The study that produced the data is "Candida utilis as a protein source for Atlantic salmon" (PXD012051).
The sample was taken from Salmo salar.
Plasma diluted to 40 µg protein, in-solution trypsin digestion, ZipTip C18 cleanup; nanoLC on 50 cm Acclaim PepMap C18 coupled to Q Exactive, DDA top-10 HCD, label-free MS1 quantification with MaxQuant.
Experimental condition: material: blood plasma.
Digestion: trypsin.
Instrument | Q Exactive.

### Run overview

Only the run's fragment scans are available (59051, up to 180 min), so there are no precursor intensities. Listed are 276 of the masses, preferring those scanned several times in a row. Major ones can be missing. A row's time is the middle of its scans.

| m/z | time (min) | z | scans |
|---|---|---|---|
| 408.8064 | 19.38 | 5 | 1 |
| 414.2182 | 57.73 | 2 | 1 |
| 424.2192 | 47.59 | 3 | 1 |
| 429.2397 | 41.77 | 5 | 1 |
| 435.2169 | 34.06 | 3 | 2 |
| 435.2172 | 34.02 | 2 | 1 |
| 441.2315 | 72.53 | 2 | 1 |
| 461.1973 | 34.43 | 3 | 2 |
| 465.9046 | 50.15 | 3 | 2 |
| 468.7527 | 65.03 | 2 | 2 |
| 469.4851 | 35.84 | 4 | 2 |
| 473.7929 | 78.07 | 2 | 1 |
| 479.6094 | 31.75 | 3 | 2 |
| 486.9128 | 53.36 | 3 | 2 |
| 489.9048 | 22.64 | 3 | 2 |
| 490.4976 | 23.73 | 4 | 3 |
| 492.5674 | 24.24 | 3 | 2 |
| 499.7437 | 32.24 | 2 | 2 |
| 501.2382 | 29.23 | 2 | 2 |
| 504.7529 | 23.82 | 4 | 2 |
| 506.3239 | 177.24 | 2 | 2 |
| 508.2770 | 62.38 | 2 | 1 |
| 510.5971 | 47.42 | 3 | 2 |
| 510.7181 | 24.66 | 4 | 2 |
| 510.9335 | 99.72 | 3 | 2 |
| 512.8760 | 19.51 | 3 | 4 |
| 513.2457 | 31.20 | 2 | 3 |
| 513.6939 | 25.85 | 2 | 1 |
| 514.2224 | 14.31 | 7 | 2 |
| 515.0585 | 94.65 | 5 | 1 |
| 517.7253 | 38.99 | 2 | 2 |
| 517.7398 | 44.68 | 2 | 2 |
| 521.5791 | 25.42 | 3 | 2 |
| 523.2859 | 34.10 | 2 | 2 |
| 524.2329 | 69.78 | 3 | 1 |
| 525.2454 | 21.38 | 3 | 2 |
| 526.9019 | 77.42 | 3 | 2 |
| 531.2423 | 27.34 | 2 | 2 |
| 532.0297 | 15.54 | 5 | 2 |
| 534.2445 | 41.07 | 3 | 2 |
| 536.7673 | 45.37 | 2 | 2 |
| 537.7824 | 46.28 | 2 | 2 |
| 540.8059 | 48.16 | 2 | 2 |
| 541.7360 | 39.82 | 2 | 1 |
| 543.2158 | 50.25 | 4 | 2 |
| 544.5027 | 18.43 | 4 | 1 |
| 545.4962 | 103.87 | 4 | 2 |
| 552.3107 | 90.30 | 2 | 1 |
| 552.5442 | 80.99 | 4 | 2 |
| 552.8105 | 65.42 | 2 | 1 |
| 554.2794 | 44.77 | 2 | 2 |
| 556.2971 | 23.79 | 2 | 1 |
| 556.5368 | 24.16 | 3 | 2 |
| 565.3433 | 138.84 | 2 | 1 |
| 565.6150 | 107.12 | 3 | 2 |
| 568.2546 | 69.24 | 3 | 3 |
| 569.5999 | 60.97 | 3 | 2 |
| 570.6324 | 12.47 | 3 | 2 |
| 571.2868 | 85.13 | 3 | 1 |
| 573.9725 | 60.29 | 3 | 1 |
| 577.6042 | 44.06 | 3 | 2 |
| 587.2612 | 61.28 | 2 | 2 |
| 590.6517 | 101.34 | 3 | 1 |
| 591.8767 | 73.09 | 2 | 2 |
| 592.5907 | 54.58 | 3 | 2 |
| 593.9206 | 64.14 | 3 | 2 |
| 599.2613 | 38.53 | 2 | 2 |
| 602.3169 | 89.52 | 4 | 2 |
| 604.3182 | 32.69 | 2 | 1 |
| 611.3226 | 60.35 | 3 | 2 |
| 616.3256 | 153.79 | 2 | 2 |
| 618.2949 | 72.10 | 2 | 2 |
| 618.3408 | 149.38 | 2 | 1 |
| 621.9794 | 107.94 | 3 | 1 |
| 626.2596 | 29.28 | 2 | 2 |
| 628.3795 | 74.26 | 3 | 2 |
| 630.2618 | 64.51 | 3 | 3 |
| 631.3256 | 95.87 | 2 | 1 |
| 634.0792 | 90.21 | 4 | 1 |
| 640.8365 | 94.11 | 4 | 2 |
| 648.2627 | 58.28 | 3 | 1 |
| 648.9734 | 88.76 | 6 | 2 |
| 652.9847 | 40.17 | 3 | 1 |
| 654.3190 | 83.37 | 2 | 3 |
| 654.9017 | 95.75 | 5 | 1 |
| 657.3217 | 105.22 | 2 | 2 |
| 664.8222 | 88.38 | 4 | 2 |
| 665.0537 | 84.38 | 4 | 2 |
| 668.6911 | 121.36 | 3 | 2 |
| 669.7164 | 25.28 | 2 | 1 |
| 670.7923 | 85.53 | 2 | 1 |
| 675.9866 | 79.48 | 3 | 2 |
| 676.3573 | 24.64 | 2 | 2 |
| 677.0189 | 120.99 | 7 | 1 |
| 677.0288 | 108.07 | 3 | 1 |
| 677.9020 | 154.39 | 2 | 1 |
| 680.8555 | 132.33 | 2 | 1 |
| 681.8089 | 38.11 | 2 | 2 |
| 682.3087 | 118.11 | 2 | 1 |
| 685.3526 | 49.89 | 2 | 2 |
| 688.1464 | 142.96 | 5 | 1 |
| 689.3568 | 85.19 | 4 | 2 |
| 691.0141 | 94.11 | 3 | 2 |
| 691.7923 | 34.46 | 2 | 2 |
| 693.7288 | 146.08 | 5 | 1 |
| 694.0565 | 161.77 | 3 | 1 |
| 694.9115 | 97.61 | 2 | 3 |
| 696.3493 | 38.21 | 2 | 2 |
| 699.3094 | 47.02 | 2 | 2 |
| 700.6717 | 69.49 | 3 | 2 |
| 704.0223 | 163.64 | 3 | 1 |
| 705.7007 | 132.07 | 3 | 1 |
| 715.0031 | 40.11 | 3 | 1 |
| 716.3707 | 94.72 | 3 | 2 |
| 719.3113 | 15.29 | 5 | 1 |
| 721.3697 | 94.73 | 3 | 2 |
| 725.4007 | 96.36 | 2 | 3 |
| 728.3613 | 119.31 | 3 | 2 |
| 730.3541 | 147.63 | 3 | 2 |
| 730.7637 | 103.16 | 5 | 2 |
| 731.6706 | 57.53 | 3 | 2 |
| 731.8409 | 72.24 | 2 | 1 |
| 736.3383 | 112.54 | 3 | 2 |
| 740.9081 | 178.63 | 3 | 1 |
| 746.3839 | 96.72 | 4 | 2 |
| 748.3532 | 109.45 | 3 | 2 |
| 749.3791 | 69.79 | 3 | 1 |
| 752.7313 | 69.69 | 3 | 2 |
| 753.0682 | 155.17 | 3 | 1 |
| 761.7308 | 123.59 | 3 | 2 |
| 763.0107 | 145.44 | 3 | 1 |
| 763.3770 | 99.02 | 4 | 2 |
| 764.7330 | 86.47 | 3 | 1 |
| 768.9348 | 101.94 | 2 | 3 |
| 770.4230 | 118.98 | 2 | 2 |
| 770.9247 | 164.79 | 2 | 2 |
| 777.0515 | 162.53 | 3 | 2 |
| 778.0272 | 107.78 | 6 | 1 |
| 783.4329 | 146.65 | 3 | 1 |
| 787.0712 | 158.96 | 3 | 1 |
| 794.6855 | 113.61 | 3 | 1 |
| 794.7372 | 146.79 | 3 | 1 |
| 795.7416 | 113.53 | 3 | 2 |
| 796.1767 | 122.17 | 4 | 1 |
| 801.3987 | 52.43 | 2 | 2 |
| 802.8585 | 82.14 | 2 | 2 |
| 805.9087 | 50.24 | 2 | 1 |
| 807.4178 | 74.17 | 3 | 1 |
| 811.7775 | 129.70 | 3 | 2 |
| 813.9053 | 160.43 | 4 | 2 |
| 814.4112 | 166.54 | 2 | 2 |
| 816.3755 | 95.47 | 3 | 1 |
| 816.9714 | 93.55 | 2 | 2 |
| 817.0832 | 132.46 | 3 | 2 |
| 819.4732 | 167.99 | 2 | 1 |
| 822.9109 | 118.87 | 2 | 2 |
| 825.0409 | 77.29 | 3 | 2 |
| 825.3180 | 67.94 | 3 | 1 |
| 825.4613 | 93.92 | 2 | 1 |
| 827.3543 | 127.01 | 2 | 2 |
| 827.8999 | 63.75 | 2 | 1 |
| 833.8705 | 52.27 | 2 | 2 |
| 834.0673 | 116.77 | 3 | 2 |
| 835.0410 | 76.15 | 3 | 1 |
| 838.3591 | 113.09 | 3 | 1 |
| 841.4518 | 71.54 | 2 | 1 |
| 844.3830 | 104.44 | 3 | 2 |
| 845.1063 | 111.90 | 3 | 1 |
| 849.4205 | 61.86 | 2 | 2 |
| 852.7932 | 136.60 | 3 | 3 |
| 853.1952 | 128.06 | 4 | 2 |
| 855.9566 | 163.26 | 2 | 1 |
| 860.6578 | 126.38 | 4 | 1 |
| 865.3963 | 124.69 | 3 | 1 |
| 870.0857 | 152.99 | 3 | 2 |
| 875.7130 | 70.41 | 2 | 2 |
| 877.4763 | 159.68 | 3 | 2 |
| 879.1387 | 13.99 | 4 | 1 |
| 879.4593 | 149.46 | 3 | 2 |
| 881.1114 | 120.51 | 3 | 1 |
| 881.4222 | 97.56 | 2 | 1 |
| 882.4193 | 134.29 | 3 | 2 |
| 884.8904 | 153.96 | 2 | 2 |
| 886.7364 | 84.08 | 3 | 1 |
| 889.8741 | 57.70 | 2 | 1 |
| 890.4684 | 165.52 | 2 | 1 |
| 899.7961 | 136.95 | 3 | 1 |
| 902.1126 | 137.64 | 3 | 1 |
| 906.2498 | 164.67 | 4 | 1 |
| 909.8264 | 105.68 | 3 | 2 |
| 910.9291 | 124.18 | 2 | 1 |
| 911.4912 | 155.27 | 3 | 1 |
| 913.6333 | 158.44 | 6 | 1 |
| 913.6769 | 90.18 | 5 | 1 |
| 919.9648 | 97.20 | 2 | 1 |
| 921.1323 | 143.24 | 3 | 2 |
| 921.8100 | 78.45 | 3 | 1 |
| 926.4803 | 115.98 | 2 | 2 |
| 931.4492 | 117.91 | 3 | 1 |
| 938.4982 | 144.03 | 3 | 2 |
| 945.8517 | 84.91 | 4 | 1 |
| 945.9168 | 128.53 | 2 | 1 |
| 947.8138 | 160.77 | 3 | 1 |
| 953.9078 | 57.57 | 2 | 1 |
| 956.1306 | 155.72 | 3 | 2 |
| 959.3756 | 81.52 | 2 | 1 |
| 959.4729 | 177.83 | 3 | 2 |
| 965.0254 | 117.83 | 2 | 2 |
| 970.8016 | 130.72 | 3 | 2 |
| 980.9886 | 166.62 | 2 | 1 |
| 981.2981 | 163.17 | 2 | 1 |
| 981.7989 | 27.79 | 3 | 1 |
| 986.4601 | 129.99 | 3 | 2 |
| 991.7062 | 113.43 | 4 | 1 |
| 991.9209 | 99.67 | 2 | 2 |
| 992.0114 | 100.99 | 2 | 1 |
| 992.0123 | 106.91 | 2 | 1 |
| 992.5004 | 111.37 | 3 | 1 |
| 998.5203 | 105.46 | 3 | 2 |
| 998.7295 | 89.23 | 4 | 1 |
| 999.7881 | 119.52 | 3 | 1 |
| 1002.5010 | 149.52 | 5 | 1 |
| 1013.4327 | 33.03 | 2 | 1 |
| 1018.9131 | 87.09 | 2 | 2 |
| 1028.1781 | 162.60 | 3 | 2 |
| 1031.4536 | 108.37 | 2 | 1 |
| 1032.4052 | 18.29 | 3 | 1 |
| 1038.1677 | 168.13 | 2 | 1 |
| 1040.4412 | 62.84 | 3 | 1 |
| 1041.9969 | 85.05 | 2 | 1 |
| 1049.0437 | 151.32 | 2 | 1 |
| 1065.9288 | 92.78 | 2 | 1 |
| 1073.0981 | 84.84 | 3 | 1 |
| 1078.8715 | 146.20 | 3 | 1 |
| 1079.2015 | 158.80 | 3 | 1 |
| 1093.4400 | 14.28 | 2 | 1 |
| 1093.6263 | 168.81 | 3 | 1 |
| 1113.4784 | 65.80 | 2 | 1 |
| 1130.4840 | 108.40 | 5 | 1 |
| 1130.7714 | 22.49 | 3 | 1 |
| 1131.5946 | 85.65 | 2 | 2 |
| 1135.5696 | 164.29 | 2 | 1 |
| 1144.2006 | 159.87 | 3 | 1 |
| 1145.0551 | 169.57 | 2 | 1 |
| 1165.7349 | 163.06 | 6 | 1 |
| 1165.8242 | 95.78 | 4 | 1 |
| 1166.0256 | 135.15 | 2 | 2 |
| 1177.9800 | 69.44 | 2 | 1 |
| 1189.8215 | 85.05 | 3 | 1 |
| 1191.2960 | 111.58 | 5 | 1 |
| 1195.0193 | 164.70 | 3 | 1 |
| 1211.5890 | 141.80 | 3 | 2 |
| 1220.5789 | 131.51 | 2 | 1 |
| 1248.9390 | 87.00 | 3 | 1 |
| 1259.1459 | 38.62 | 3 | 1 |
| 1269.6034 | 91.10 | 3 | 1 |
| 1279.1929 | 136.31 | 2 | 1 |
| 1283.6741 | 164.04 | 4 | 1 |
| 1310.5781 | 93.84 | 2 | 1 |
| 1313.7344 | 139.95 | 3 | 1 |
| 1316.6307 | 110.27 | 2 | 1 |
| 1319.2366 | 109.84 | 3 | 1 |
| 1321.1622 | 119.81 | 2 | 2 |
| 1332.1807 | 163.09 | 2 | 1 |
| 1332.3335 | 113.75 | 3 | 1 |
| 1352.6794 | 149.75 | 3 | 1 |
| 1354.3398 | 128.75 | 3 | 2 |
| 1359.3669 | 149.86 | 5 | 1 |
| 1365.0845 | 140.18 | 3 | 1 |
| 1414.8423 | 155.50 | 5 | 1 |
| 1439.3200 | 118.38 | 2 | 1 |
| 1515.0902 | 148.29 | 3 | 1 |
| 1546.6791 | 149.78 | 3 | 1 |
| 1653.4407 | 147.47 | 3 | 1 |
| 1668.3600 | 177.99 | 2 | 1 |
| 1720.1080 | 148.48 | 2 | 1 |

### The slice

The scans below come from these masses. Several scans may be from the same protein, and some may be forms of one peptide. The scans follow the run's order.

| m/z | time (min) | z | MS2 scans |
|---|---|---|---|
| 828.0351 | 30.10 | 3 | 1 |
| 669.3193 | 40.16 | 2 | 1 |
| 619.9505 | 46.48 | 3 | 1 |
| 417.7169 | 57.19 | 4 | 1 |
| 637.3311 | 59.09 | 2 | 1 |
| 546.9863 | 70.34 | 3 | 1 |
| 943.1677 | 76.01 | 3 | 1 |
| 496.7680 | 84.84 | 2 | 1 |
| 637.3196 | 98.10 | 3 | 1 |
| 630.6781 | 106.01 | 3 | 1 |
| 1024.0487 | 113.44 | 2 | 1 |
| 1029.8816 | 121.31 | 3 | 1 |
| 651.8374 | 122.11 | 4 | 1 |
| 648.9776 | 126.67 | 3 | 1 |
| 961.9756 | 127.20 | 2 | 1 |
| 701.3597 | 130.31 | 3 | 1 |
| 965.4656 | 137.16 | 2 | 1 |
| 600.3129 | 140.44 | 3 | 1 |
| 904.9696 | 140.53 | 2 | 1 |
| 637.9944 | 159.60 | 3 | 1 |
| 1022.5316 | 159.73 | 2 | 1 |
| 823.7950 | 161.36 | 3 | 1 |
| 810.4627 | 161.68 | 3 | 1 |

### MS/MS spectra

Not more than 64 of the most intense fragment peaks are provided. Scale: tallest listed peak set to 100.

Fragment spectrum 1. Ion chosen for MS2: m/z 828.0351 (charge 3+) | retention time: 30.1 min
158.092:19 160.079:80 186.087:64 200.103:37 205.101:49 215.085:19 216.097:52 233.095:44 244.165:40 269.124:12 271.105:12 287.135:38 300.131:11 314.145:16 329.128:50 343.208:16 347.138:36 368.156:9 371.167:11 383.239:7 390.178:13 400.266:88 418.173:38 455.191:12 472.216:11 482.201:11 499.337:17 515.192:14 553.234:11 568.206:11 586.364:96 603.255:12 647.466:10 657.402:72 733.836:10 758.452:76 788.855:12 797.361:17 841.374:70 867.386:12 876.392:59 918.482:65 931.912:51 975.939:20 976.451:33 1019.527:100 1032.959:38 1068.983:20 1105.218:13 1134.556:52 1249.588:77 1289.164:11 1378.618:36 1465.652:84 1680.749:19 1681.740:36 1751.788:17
Explained peaks:
  244.165 y2 +PK
  400.266 y3 +R
  499.337 y4 +V
  586.364 y5 +S
  657.402 y6 +A
  758.452 y7 +T
  918.482 y8 +C[Carbamidomethyl]
  1019.527 y9 +T
  1134.556 y10 +D
  1249.588 y11 +D
  1378.618 y12 +E
  1465.652 y13 +S
  797.361 y14++ +Q
  1680.749 y15 +S
  1751.788 y16 +A
  876.392 y16++
  975.939 y18++ +AQ
  1032.959 y19++ +N
  233.095 b2 +MT
  347.138 b3 +N
  418.173 b4 +A
  603.255 b6 +NA
  383.239 y3-NH3
  788.855 y14-NH3++
  867.386 y16-H2O++
  931.912 y17-NH3++
  215.085 b2-H2O
  329.128 b3-H2O
  515.192 b5-NH3
  205.101 a2
  390.178 a4
  158.092 int NA-CO
  186.087 int NA
  200.103 int AQ
  216.097 int TN
  269.124 int TNA-H2O
  287.135 int TNA
  300.131 int NAN
  314.145 int NAQ
  343.208 int SVR
  371.167 int NANA
  1681.740 y15 13C
Sequence: MTNANAQASQSEDDTC[Carbamidomethyl]TASVRPK
Confidence in the match: confident, 99%
Close rivals: none close
From: Complement C5 isoform X1 (c5, A0A1S3PRG9)

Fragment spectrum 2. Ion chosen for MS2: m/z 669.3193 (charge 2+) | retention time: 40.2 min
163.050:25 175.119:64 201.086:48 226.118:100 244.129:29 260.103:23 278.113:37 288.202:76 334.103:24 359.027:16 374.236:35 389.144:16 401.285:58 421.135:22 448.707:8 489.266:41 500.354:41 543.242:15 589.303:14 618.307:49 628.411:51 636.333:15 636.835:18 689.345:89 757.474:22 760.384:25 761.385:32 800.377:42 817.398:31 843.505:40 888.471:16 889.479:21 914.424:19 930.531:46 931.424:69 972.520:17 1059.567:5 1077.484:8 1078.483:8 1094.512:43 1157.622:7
Explained peaks:
  374.236 y3 +NIK
  489.266 y4 +D
  618.307 y5 +E
  689.345 y6 +A
  817.398 y7 +Q
  1094.512 y9 +YN
  244.129 b3 +GSV
  800.377 y7-NH3
  914.424 y8-NH3
  1077.484 y9-NH3
  226.118 b3-H2O
  1078.483 y9-NH3 13C
Sequence: GSVYNQAEDNIK
Confidence in the match: confident, 99%
Close rivals: none close
From: Complement C5 isoform X1 (c5, A0A1S3PRG9)

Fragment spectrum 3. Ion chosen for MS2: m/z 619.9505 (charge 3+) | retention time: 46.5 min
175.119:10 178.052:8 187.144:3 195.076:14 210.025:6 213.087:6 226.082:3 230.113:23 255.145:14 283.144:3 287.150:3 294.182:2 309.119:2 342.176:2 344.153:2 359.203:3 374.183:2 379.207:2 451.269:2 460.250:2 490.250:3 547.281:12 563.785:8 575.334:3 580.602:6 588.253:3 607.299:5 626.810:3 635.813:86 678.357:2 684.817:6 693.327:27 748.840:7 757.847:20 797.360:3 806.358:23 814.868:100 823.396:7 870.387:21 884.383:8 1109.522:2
Explained peaks:
  175.119 y1 +R
  359.203 y3 +SP
  460.250 y4 +T
  547.281 y5 +S
  823.396 y7 +EF
  490.250 y8++ +R
  563.785 y9++ +F
  607.299 y10++ +S
  635.813 y11++ +G
  693.327 y12++ +D
  757.847 y13++ +E
  814.868 y14++ +N
  230.113 b2 +TQ
  344.153 b3 +N
  255.145 y2-NH3
  342.176 y3-NH3
  626.810 y11-H2O++
  684.817 y12-NH3++
  748.840 y13-H2O++
  870.387 y15-NH3++
  213.087 b2-NH3
Sequence: TQNEDGSFREFSTSPR
Confidence in the match: confident, 99%
Close rivals: none close
From: Complement C5 isoform X1 (c5, A0A1S3PRG9)

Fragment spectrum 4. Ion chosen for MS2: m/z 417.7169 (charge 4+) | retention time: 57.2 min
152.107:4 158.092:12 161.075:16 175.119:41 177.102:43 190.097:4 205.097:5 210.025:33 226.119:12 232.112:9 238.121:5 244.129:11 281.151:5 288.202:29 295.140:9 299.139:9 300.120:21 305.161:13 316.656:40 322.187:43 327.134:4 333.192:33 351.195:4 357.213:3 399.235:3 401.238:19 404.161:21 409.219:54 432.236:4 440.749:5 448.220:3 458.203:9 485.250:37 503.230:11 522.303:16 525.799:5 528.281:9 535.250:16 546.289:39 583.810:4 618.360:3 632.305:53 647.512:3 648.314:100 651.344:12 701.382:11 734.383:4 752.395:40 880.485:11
Explained peaks:
  175.119 y1 +R
  322.187 y2 +F
  409.219 y3 +S
  522.303 y4 +L
  651.344 y5 +E
  752.395 y6 +T
  880.485 y7 +K
  440.749 y7++
  525.799 y9++ +GL
  244.129 b2 +DK
  404.161 b3 +C[Carbamidomethyl]
  503.230 b4 +V
  158.092 y1-NH3
  305.161 y2-NH3
  734.383 y6-H2O
  432.236 y7-NH3++
  226.119 b2-H2O
Sequence: DKC[Carbamidomethyl]VN[Deamidated]GLKTELSFR
Confidence in the match: fairly confident, 90%
Close rivals: none close
From: Complement C5 isoform X1 (c5, A0A1S3PRG9)

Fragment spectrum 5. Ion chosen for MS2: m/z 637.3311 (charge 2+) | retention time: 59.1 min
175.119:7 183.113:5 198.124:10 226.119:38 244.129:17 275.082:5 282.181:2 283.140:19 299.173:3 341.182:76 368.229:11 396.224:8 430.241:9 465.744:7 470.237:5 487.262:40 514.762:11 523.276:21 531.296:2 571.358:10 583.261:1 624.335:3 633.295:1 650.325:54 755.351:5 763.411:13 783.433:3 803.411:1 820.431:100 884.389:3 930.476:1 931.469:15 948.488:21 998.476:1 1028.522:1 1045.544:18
Explained peaks:
  175.119 y1 +R
  430.241 y4 +PAS
  487.262 y5 +G
  650.325 y6 +Y
  763.411 y7 +L
  820.431 y8 +G
  948.488 y9 +Q
  1045.544 y10 +P
  523.276 y10++
  624.335 b6
  470.237 y5-NH3
  633.295 y6-NH3
  803.411 y8-NH3
  930.476 y9-H2O
  931.469 y9-NH3
  465.744 y9-H2O++
  1028.522 y10-NH3
  514.762 y10-NH3++
  198.124 int PQ-CO
  226.119 int PQ
  283.140 int PQG
  299.173 int QGL
  396.224 int PQGL
Sequence: LDPQGLYGPASR
Confidence in the match: confident, 99%
Close rivals: none close
From: Complement C5 isoform X1 (c5, A0A1S3PRG9)

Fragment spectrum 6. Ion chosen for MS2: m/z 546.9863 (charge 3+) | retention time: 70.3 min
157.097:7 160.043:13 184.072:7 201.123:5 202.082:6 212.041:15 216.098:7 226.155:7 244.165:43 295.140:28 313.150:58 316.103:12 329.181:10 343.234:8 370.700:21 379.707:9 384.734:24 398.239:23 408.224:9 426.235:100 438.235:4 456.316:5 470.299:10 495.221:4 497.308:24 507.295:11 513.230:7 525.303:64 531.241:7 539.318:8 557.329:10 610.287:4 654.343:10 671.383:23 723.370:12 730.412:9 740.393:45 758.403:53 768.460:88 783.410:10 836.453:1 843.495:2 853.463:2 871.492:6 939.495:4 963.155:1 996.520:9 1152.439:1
Explained peaks:
  244.165 y2 +PK
  343.234 y3 +V
  456.316 y4 +L
  768.460 y7 +PSQ
  384.734 y7++
  470.299 b4
  557.329 b5 +S
  758.403 b7 +NS
  379.707 b7++
  871.492 b8 +I
  226.155 y2-H2O
  539.318 b5-H2O
  654.343 b6-NH3
  740.393 b7-H2O
  370.700 b7-H2O++
  730.412 a7
  843.495 a8
  184.072 int SN-H2O
  201.123 int LS
  202.082 int SN
  216.098 int SQ
  295.140 int PSQ-H2O
  313.150 int PSQ
  329.181 int SQL
  426.235 int IPSQ
  525.303 int PSQLV
Sequence: KVELSNSIPSQLVPK
Confidence in the match: confident, 99%
Close rivals: none close
From: Complement C5 isoform X1 (c5, A0A1S3PRG9)

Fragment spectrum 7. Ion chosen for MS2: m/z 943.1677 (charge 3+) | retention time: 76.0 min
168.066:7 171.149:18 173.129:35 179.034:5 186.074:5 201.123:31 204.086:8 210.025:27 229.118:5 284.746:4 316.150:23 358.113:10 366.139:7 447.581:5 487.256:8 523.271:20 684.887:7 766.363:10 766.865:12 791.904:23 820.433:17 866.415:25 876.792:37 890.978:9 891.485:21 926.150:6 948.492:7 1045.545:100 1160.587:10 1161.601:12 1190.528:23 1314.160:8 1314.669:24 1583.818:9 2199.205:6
Explained peaks:
  487.256 y5
  820.433 y8 +GLY
  948.492 y9 +Q
  1045.545 y10 +P
  523.271 y10++
  1160.587 y11 +D
  1314.160 y25++
  890.978 b17++
  1161.601 b22-NH3++
  171.149 a2
  891.485 b17++ 13C
  1314.669 y25++ 13C
Sequence: VVPEGIRTEELSGGKLDPQGLYGPASR as its M+2 isotope
Confidence in the match: tentative, 60%
Close rivals: none close
From: Complement C5 isoform X1 (c5, A0A1S3PRG9), if the peptide is right

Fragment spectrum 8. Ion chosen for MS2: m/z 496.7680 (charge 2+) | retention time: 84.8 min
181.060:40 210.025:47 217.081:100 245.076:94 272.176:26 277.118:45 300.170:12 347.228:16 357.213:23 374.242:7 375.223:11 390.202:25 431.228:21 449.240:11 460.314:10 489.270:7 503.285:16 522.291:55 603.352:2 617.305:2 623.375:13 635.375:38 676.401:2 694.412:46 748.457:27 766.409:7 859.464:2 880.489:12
Explained peaks:
  375.223 y3 +EVK
  522.291 y4 +F
  635.375 y5 +I
  748.457 y6 +L
  245.076 b2 +DE
  357.213 y3-H2O
  217.081 a2
  277.118 int FE
  374.242 int LIF
  390.202 int IFE
  489.270 int IFEV
  503.285 int ELIF
Sequence: DELIFEVK
Confidence in the match: fairly confident, 90%
Close rivals: none close
From: Complement C5 isoform X1 (c5, A0A1S3PRG9)
Probably co-isolated: LWAYLTVK [z=2] - b2 300.170, y3 347.228, y4 460.314, y5 623.375, y6 694.412, y7 880.489

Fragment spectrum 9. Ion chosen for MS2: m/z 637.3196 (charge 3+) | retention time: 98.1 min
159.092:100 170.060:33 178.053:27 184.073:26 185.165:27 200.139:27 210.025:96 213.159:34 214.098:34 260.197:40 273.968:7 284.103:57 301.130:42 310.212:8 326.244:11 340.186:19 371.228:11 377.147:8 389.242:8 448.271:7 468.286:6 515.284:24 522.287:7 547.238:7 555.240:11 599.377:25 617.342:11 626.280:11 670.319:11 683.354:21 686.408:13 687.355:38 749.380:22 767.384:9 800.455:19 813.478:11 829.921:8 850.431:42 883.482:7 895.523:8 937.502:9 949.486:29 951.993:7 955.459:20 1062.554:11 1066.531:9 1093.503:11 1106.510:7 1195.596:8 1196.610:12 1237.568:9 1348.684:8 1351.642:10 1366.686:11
Explained peaks:
  260.197 y2 +LK
  389.242 y3 +E
  599.377 y5 +PL
  686.408 y6 +S
  800.455 y7 +N
  1195.596 y10 +EEH
  683.354 y12++ +GL
  301.130 b2 +WN
  371.228 y3-H2O
  1348.684 y12-NH3
  284.103 b2-NH3
  547.238 b9-NH3++
  340.186 int PLE
  159.092 imm W
  1196.610 y10 13C
Sequence: WNIMGLEEHNSPLELK
Confidence in the match: confident, 99%
Close rivals: none close
From: Complement C5 isoform X1 (c5, A0A1S3PRG9)

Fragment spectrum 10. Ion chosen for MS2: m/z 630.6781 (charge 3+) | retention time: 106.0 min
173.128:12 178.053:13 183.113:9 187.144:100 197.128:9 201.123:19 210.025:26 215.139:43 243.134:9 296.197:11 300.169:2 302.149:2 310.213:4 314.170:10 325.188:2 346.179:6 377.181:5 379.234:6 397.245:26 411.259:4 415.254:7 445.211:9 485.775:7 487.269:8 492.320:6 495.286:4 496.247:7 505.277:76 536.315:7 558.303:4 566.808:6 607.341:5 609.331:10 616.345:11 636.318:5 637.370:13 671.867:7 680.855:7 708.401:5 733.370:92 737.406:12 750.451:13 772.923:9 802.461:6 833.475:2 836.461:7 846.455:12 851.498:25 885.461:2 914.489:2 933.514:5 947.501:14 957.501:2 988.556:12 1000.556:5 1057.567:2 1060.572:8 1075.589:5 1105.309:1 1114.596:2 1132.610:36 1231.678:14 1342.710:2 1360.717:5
Explained peaks:
  536.315 y4
  637.370 y5 +T
  750.451 y6 +L
  851.498 y7 +T
  988.556 y8 +H
  1075.589 y9 +S
  1132.610 y10 +G
  566.808 y10++
  1231.678 y11 +V
  616.345 y11++
  1360.717 y12 +E
  737.406 y13++ +L
  772.923 y14++ +A
  215.139 b2 +TL
  346.179 b3 +M
  485.775 y8-H2O++
  1114.596 y10-H2O
  607.341 y11-H2O++
  1342.710 y12-H2O
  197.128 b2-H2O
  187.144 a2
  243.134 int LE
  314.170 int ALE
  445.211 int MALE
Sequence: TLMALEVGSHTLTFTLR
Confidence in the match: confident, 99%
Close rivals: none close
From: Complement C5 isoform X1 (c5, A0A1S3PRG9)

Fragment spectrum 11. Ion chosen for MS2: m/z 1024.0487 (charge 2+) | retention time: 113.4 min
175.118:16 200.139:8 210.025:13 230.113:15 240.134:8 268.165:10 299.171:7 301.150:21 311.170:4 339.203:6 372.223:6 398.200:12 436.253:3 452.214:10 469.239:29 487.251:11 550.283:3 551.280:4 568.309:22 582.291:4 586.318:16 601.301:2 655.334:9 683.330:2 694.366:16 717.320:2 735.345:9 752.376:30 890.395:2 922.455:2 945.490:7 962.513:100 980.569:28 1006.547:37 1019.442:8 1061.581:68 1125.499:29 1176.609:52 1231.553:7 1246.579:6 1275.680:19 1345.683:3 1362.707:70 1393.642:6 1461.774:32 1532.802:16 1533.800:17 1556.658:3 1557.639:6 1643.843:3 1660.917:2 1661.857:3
Explained peaks:
  175.118 y1 +R
  752.376 y6
  962.513 y8 +PL
  1061.581 y9 +V
  1176.609 y10 +D
  1275.680 y11 +V
  1362.707 y12 +S
  1461.774 y13 +V
  1532.802 y14 +A
  586.318 b6
  735.345 y6-NH3
  945.490 y8-NH3
  1345.683 y12-NH3
  1643.843 y15-NH3
  268.165 b3-H2O
  568.309 b6-H2O
  230.113 int TQ
  299.171 int QAV
  301.150 int TQA
  1533.800 y14 13C
Sequence: VSVTQAVSVDVPLPYSMVR
Confidence in the match: confident, 99%
Close rivals: none close
From: Complement C5 isoform X1 (c5, A0A1S3PRG9)

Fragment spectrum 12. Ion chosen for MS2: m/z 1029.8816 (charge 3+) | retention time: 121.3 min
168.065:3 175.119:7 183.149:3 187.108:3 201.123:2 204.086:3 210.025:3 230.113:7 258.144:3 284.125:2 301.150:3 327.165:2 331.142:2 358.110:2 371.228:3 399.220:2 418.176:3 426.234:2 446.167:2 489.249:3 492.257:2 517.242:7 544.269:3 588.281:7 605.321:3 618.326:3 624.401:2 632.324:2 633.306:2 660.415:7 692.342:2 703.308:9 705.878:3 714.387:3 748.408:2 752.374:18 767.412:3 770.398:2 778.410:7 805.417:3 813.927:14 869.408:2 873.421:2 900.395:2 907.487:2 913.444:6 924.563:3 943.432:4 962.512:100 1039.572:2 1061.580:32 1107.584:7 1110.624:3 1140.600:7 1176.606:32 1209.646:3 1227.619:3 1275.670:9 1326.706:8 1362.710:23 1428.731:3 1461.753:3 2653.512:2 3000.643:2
Against scan 11, the neutral mass is about 1040.54 Da heavier. The peaks in common include scan 11's y1, y6, y8, y9, y10, y11 and y12.
Explained peaks:
  175.119 y1 +R
  492.257 y4 +SMV
  752.374 y6 +PY
  962.512 y8 +PL
  1061.580 y9 +V
  1176.606 y10 +D
  1275.670 y11 +V
  1362.710 y12 +S
  258.144 b3 +SGI
  418.176 b4 +C[Carbamidomethyl]
  517.242 b5 +V
  588.281 b6 +A
  703.308 b7 +D
  913.444 b9 +PI
  1140.600 b11 +KV
  1326.706 b13 +SV
  714.387 b14++ +T
  778.410 b15++ +Q
  813.927 b16++ +A
  605.321 b12-H2O++
  805.417 b16-NH3++
  489.249 a5
  187.108 int VS
  201.123 int VT
  230.113 int TQ
  284.125 int ADP
  301.150 int TQA
  331.142 int GIC[Carbamidomethyl]
  446.167 int C[Carbamidomethyl]VAD
Sequence: SGIC[Carbamidomethyl]VADPIKVSVTQAVSVDVPLPYSMVR
Confidence in the match: confident, 99%
Close rivals: none close
From: Complement C5 isoform X1 (c5, A0A1S3PRG9)

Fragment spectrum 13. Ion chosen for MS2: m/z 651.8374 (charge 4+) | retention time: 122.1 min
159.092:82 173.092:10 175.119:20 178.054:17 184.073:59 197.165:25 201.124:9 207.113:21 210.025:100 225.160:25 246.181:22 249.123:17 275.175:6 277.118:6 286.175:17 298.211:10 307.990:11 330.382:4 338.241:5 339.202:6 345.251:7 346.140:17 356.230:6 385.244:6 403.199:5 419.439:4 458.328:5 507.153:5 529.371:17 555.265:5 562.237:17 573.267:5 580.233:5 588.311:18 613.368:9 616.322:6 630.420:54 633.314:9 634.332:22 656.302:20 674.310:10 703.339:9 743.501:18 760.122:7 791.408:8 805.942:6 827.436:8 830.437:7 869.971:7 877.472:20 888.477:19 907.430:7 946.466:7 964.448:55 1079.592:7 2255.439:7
Explained peaks:
  246.181 y2 +VK
  345.251 y3 +V
  458.328 y4 +L
  529.371 y5 +A
  630.420 y6 +T
  743.501 y7 +L
  277.118 b2 +EF
  346.140 b3-H2O
  249.123 a2
  286.175 int LTA
  385.244 int TALV
  159.092 imm W
Sequence: EFSFSMWKDKEASTWLTALVVK as its M+1 isotope
Confidence in the match: fairly confident, 90%
Close rivals: none close
From: Complement C5 isoform X1 (c5, A0A1S3PRG9)

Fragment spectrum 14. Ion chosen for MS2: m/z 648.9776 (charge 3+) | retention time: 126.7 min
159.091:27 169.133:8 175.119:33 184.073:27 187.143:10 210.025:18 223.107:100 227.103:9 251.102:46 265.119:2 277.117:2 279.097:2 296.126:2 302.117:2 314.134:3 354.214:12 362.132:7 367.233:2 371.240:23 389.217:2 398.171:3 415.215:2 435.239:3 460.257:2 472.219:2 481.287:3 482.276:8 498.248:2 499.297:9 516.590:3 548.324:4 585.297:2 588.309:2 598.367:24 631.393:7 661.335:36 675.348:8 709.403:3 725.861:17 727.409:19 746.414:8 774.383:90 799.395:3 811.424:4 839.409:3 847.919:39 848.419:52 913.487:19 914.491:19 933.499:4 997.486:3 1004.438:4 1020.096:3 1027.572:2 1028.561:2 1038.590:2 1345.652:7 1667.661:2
Explained peaks:
  175.119 y1 +R
  371.240 y3 +PV
  499.297 y4 +Q
  598.367 y5 +V
  727.409 y6 +E
  913.487 y7 +W
  725.861 y11++
  774.383 y12++ +P
  516.590 y12+++
  847.919 y13++ +F
  251.102 b2 +SY
  398.171 b3 +F
  354.214 y3-NH3
  481.287 y4-H2O
  482.276 y4-NH3
  709.403 y6-H2O
  839.409 y13-NH3++
  223.107 a2
  159.091 imm W
  848.419 y13++ 13C
  914.491 y7 13C
Sequence: SYFPESWLWEVQPVR with a sodium ion in place of a proton (+21.982 Da) (unlocalised)
Confidence in the match: fairly confident, 90%
Close rivals: none close
From: Complement C5 isoform X1 (c5, A0A1S3PRG9)

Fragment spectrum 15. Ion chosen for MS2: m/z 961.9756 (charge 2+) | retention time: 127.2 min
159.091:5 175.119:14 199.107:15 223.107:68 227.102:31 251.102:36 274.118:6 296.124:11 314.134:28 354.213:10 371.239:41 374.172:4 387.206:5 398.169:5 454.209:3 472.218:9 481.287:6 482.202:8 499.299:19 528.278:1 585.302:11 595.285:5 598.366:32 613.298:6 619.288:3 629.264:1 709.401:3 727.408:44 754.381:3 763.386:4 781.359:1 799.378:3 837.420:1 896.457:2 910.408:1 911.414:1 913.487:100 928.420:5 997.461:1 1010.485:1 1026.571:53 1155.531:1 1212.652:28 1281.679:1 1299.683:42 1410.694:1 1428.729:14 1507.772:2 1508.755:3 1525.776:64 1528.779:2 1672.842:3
Against scan 14, this peptide measures about 21.97 Da lighter. Shared peaks include scan 14's b2, b3, y1, y3, y4, y5, y6 and y7. Moved by the same mass, divided by the ion's charge: that scan's y12++ to 763.386.
Explained peaks:
  175.119 y1 +R
  371.239 y3 +PV
  499.299 y4 +Q
  598.366 y5 +V
  727.408 y6 +E
  913.487 y7 +W
  1026.571 y8 +L
  1212.652 y9 +W
  1299.683 y10 +S
  1428.729 y11 +E
  1525.776 y12 +P
  763.386 y12++
  1672.842 y13 +F
  251.102 b2 +SY
  398.169 b3 +F
  354.213 y3-NH3
  481.287 y4-H2O
  709.401 y6-H2O
  896.457 y7-NH3
  1281.679 y10-H2O
  1507.772 y12-H2O
  1508.755 y12-NH3
  754.381 y12-H2O++
  223.107 a2
  199.107 int PE-CO
  227.102 int PE
  274.118 int SW
  296.124 int PES-H2O
  314.134 int PES
  374.172 int FPE
  528.278 int LWEV
  613.298 int PESWL
  799.378 int PESWLW
  159.091 imm W
Sequence: SYFPESWLWEVQPVR
Confidence in the match: confident, 99%
Close rivals: none close
From: Complement C5 isoform X1 (c5, A0A1S3PRG9)

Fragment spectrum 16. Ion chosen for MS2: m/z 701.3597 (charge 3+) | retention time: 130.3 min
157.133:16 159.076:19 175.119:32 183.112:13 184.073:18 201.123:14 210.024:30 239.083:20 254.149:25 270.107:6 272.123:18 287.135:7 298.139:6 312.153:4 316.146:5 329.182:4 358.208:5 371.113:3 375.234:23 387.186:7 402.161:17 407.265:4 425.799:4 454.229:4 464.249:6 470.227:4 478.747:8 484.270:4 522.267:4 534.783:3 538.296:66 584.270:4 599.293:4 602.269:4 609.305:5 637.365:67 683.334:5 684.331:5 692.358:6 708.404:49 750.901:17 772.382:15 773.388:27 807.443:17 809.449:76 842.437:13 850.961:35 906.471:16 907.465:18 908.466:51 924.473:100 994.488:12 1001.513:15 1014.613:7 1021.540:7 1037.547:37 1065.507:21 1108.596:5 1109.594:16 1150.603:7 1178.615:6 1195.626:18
Explained peaks: nothing assigned
Sequence: unidentified

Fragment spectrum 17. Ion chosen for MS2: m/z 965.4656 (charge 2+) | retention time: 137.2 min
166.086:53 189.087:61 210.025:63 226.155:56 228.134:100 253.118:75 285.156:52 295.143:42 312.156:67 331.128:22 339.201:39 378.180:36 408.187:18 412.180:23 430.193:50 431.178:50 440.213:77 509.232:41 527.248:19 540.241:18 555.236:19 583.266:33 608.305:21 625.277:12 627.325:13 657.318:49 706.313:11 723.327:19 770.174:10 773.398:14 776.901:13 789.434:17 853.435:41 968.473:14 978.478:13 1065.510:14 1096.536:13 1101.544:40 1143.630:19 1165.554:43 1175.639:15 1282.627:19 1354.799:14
Explained peaks:
  166.086 y1 +F
  253.118 y2 +S
  228.134 b2 +VQ
  285.156 b3 +G
  657.318 b7
  853.435 b9 +PV
  968.473 b10 +D
  1096.536 b11 +Q
  1282.627 b13 +SV
  1165.554 b12-H2O
  312.156 int VDP
  430.193 int VDQS
  440.213 int PVDQ
  527.248 int PVDQS
Sequence: VQGASVDPVDQSVFFTSF
Confidence in the match: confident, 99%
Close rivals: none close
From: Complement C5 isoform X1 (c5, A0A1S3PRG9)

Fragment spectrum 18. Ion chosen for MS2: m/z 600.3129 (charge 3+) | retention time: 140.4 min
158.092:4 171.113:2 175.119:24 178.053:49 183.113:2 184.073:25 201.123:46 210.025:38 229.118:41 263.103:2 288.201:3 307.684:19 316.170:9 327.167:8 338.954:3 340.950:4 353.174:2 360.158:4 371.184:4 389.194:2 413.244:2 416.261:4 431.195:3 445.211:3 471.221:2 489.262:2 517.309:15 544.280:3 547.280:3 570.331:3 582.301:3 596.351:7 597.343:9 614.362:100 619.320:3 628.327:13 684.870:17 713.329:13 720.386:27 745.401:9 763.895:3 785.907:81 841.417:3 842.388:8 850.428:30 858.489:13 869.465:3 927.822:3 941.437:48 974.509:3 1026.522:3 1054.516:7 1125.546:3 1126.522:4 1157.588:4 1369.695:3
Explained peaks:
  175.119 y1 +R
  288.201 y2 +I
  416.261 y3 +Q
  517.309 y4 +T
  614.362 y5 +P
  307.684 y5++
  745.401 y6 +M
  858.489 y7 +L
  628.327 y10++ +LFD[Cation:Na]
  684.870 y11++ +I
  720.386 y12++ +A
  785.907 y13++ +M
  850.428 y14++ +E
  229.118 b2 +VE
  360.158 b3 +M
  431.195 b4 +A
  544.280 b5 +I
  941.437 b8 +LFD[Cation:Na]
  1054.516 b9 +L
  158.092 y1-NH3
  596.351 y5-H2O
  619.320 y10-H2O++
  841.417 y14-H2O++
  201.123 a2
  316.170 int MAI
  327.167 int PTQ
  445.211 int EMAI
Sequence: VEMAILFDLMPTQIR with a sodium ion in place of a proton (+21.982 Da); the site is not settled
Confidence in the match: fairly confident, 90%
Close rivals: none close
From: Complement C5 isoform X1 (c5, A0A1S3PRG9)

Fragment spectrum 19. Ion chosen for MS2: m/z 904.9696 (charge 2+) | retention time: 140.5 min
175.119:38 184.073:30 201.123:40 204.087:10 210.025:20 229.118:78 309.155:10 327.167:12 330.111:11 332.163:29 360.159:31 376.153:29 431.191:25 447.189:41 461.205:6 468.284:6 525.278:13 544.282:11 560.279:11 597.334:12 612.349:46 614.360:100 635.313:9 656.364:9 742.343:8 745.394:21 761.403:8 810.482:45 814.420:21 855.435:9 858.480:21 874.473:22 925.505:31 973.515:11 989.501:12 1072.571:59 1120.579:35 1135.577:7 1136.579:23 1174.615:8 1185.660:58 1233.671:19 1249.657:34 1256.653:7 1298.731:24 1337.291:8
Against scan 18, the neutral mass is about 10.01 Da heavier. The peaks in common include that scan's b2, y1 and y5. Moved by the same mass, divided by the ion's charge: scan 18's y14++ to 855.435.
Explained peaks:
  175.119 y1 +R
  614.360 y5
  761.403 y6 +M[Oxidation]
  874.473 y7 +L
  989.501 y8 +D
  1136.579 y9 +F
  1249.657 y10 +L
  855.435 y14++
  229.118 b2 +VE
  376.153 b3 +M[Oxidation]
  447.189 b4 +A
  560.279 b5 +I
  597.334 y5-NH3
  810.482 y7-CH4SO
  925.505 y8-CH4SO
  1072.571 y9-CH4SO
  1185.660 y10-CH4SO
  201.123 a2
  309.155 int PTQ-H2O
  327.167 int PTQ
  332.163 int M[Oxidation]AI
  461.205 int EM[Oxidation]AI
Sequence: VEM[Oxidation]AILFDLM[Oxidation]PTQIR
Confidence in the match: confident, 99%
Close rivals: none close
From: Complement C5 isoform X1 (c5, A0A1S3PRG9)

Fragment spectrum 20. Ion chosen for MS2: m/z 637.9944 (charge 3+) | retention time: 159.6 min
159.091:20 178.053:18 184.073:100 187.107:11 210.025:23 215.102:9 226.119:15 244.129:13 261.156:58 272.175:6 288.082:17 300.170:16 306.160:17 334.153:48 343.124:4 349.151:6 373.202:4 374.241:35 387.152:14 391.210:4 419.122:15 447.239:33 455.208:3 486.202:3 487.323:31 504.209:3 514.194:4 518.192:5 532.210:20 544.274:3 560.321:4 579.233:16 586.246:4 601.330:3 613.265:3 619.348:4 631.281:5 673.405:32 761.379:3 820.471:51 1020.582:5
Explained peaks:
  261.156 y2 +NK
  374.241 y3 +I
  487.323 y4 +L
  673.405 y5 +W
  820.471 y6 +F
  1020.582 y8 +SI
  215.102 b2 +VD
  387.152 b4 +GD
  518.192 b5 +M
  631.281 b6 +L
  613.265 b6-H2O
  187.107 a2
  244.129 a3
  272.175 int WL-CO
  288.082 int DGD
  300.170 int WL
  306.160 int FW-CO
  334.153 int FW
  349.151 int FNS
  419.122 int DGDM
  447.239 int IFW
  560.321 int IFWL
  159.091 imm W
Sequence: VDGDMLFNSIFWLINK
Confidence in the match: confident, 99%
Close rivals: none close
From: Complement C5 isoform X1 (c5, A0A1S3PRG9)

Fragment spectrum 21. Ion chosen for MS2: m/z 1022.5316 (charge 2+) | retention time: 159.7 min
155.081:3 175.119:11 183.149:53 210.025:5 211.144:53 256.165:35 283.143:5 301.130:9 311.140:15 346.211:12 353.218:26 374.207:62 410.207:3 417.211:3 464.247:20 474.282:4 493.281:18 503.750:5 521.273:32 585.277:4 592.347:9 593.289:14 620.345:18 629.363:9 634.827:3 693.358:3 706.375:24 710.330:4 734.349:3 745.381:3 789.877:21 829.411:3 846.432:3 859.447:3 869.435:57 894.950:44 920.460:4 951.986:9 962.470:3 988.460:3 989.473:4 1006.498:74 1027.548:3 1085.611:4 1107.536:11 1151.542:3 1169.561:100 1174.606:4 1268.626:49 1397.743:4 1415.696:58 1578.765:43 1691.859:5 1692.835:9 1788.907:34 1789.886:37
Explained peaks:
  175.119 y1 +R
  464.247 y4 +TTS
  593.289 y5 +E
  706.375 y6 +L
  869.435 y7 +Y
  1006.498 y8 +H
  503.750 y8++
  1169.561 y9 +Y
  585.277 y9++
  1268.626 y10 +V
  1415.696 y11 +F
  1578.765 y12 +Y
  789.877 y12++
  1691.859 y13 +I
  846.432 y13++
  1788.907 y14 +P
  894.950 y14++
  256.165 b2 +[Carbamyl]-VL
  353.218 b3 +P
  629.363 b5 +IY
  989.473 y8-NH3
  1151.542 y9-H2O
  183.149 int LP-CO
  211.144 int LP
  283.143 int YF-CO
  301.130 int YH
  311.140 int YF
  374.207 int PIY
  410.207 int YFV
  521.273 int PIYF
  620.345 int PIYFV
Sequence: [Carbamyl]-VLPIYFVYHYLETTSR
Confidence in the match: leaning, 75%
Close rivals: none close
From: Complement C5 isoform X1 (c5, A0A1S3PRG9), if the peptide is right

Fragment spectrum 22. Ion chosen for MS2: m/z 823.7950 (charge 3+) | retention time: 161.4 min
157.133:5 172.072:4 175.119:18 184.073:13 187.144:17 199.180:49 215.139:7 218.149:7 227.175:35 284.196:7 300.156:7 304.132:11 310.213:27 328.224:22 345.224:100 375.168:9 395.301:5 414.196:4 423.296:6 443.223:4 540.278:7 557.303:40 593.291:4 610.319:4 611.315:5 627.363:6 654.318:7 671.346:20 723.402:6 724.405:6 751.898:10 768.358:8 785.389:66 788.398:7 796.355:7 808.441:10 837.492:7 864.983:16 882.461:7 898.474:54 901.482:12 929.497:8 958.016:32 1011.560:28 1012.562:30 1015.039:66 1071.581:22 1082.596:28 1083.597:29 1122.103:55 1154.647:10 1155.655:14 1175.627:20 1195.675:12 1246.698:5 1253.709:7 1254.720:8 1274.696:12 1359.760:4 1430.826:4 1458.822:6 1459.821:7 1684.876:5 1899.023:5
Explained peaks:
  175.119 y1 +R
  345.224 y3 +GL
  557.303 y5 +PD
  671.346 y6 +N
  785.389 y7 +N
  898.474 y8 +L
  1011.560 y9 +I
  1082.596 y10 +A
  1195.675 y11 +L
  751.898 y14++ +GE[Cation:Na]V
  808.441 y15++ +L
  864.983 y16++ +I
  929.497 y17++ +E
  958.016 y18++ +G
  1015.039 y19++ +N
  1071.581 y20++ +I
  1122.103 y21++ +T
  227.175 b2 +LL
  328.224 b3 +T
  1175.627 b11
  1274.696 b12 +V
  1458.822 b14 +LA
  443.223 y4-NH3
  540.278 y5-NH3
  654.318 y6-NH3
  768.358 y7-NH3
  310.213 b3-H2O
  423.296 b4-H2O
  199.180 a2
  1246.698 a12
  1430.826 a14
  172.072 int NG
  187.144 int LT-CO
  215.139 int LT
  284.196 int ILG
  300.156 int GEI
  414.196 int INGE
  1012.562 y9 13C
  1083.597 y10 13C
  1459.821 b14 13C
Sequence: LLTINGEILGEVLAILNNPDGLR with a sodium ion in place of a proton (+21.982 Da); the site is not settled
Confidence in the match: fairly confident, 90%
Close rivals: none close
From: Complement C5 isoform X1 (c5, A0A1S3PRG9)

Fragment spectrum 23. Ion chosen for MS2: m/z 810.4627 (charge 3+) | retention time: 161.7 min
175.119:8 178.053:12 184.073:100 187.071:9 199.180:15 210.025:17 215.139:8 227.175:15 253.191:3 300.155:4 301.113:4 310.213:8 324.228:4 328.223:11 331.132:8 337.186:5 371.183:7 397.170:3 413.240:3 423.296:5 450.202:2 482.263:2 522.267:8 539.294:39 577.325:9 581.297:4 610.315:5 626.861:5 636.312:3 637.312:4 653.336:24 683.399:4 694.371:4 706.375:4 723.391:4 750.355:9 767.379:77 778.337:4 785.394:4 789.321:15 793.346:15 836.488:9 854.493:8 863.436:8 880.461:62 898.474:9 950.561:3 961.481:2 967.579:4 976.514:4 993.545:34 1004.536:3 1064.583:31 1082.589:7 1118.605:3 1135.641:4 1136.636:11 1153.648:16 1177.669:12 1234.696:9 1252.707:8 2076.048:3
Explained peaks: nothing assigned
Sequence: none found

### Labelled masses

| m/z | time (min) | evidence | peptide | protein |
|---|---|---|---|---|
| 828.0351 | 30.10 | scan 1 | MTNANAQASQSEDDTC[Carbamidomethyl]TASVRPK | Complement C5 isoform X1 (A0A1S3PRG9) |
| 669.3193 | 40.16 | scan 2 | GSVYNQAEDNIK | Complement C5 isoform X1 (A0A1S3PRG9) |
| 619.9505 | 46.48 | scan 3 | TQNEDGSFREFSTSPR | Complement C5 isoform X1 (A0A1S3PRG9) |
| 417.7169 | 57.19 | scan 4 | DKC[Carbamidomethyl]VN[Deamidated]GLKTELSFR | Complement C5 isoform X1 (A0A1S3PRG9) |
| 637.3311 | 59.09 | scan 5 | LDPQGLYGPASR | Complement C5 isoform X1 (A0A1S3PRG9) |
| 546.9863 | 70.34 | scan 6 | KVELSNSIPSQLVPK | Complement C5 isoform X1 (A0A1S3PRG9) |
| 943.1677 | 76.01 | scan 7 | VVPEGIRTEELSGGKLDPQGLYGPASR as its M+2 isotope (uncertain) | Complement C5 isoform X1 (A0A1S3PRG9), if the peptide is right |
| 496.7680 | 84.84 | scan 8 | DELIFEVK | Complement C5 isoform X1 (A0A1S3PRG9) |
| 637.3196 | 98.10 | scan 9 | WNIMGLEEHNSPLELK | Complement C5 isoform X1 (A0A1S3PRG9) |
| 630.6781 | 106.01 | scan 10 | TLMALEVGSHTLTFTLR | Complement C5 isoform X1 (A0A1S3PRG9) |
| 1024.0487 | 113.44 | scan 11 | VSVTQAVSVDVPLPYSMVR | Complement C5 isoform X1 (A0A1S3PRG9) |
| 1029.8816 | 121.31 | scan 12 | SGIC[Carbamidomethyl]VADPIKVSVTQAVSVDVPLPYSMVR | Complement C5 isoform X1 (A0A1S3PRG9) |
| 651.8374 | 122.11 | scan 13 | EFSFSMWKDKEASTWLTALVVK as its M+1 isotope | Complement C5 isoform X1 (A0A1S3PRG9) |
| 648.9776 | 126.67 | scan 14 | SYFPESWLWEVQPVR plus a sodium ion in place of a proton (+21.982 Da), site not determined | Complement C5 isoform X1 (A0A1S3PRG9) |
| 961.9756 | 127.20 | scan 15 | SYFPESWLWEVQPVR | Complement C5 isoform X1 (A0A1S3PRG9) |
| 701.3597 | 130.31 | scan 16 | unlabelled | - |
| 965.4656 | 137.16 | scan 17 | VQGASVDPVDQSVFFTSF | Complement C5 isoform X1 (A0A1S3PRG9) |
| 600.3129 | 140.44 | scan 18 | VEMAILFDLMPTQIR and a sodium ion in place of a proton (+21.982 Da), position not fixed by the fragments | Complement C5 isoform X1 (A0A1S3PRG9) |
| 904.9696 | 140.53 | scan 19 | VEM[Oxidation]AILFDLM[Oxidation]PTQIR | Complement C5 isoform X1 (A0A1S3PRG9) |
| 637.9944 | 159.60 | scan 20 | VDGDMLFNSIFWLINK | Complement C5 isoform X1 (A0A1S3PRG9) |
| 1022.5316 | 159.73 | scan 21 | [Carbamyl]-VLPIYFVYHYLETTSR (uncertain) | Complement C5 isoform X1 (A0A1S3PRG9), if the peptide is right |
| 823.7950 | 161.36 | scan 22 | LLTINGEILGEVLAILNNPDGLR and a sodium ion in place of a proton (+21.982 Da), position not fixed by the fragments | Complement C5 isoform X1 (A0A1S3PRG9) |
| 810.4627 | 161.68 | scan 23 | unlabelled | - |

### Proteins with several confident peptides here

- Scans 1, 2, 3, 4, 5, 6, 8, 9, 10, 11, 12, 13, 14, 15, 17, 18, 19, 20 and 22: 17 peptides of Complement C5 isoform X1 (c5, A0A1S3PRG9). These scans cover residues 569-582, 590-597, 658-680, 759-788, 819-847, 855-866, 912-928, 959-985, 991-1013, 1046-1061, 1079-1100 and 1111-1160 of its 1692 residues. Scans 7 and 21 may belong here too.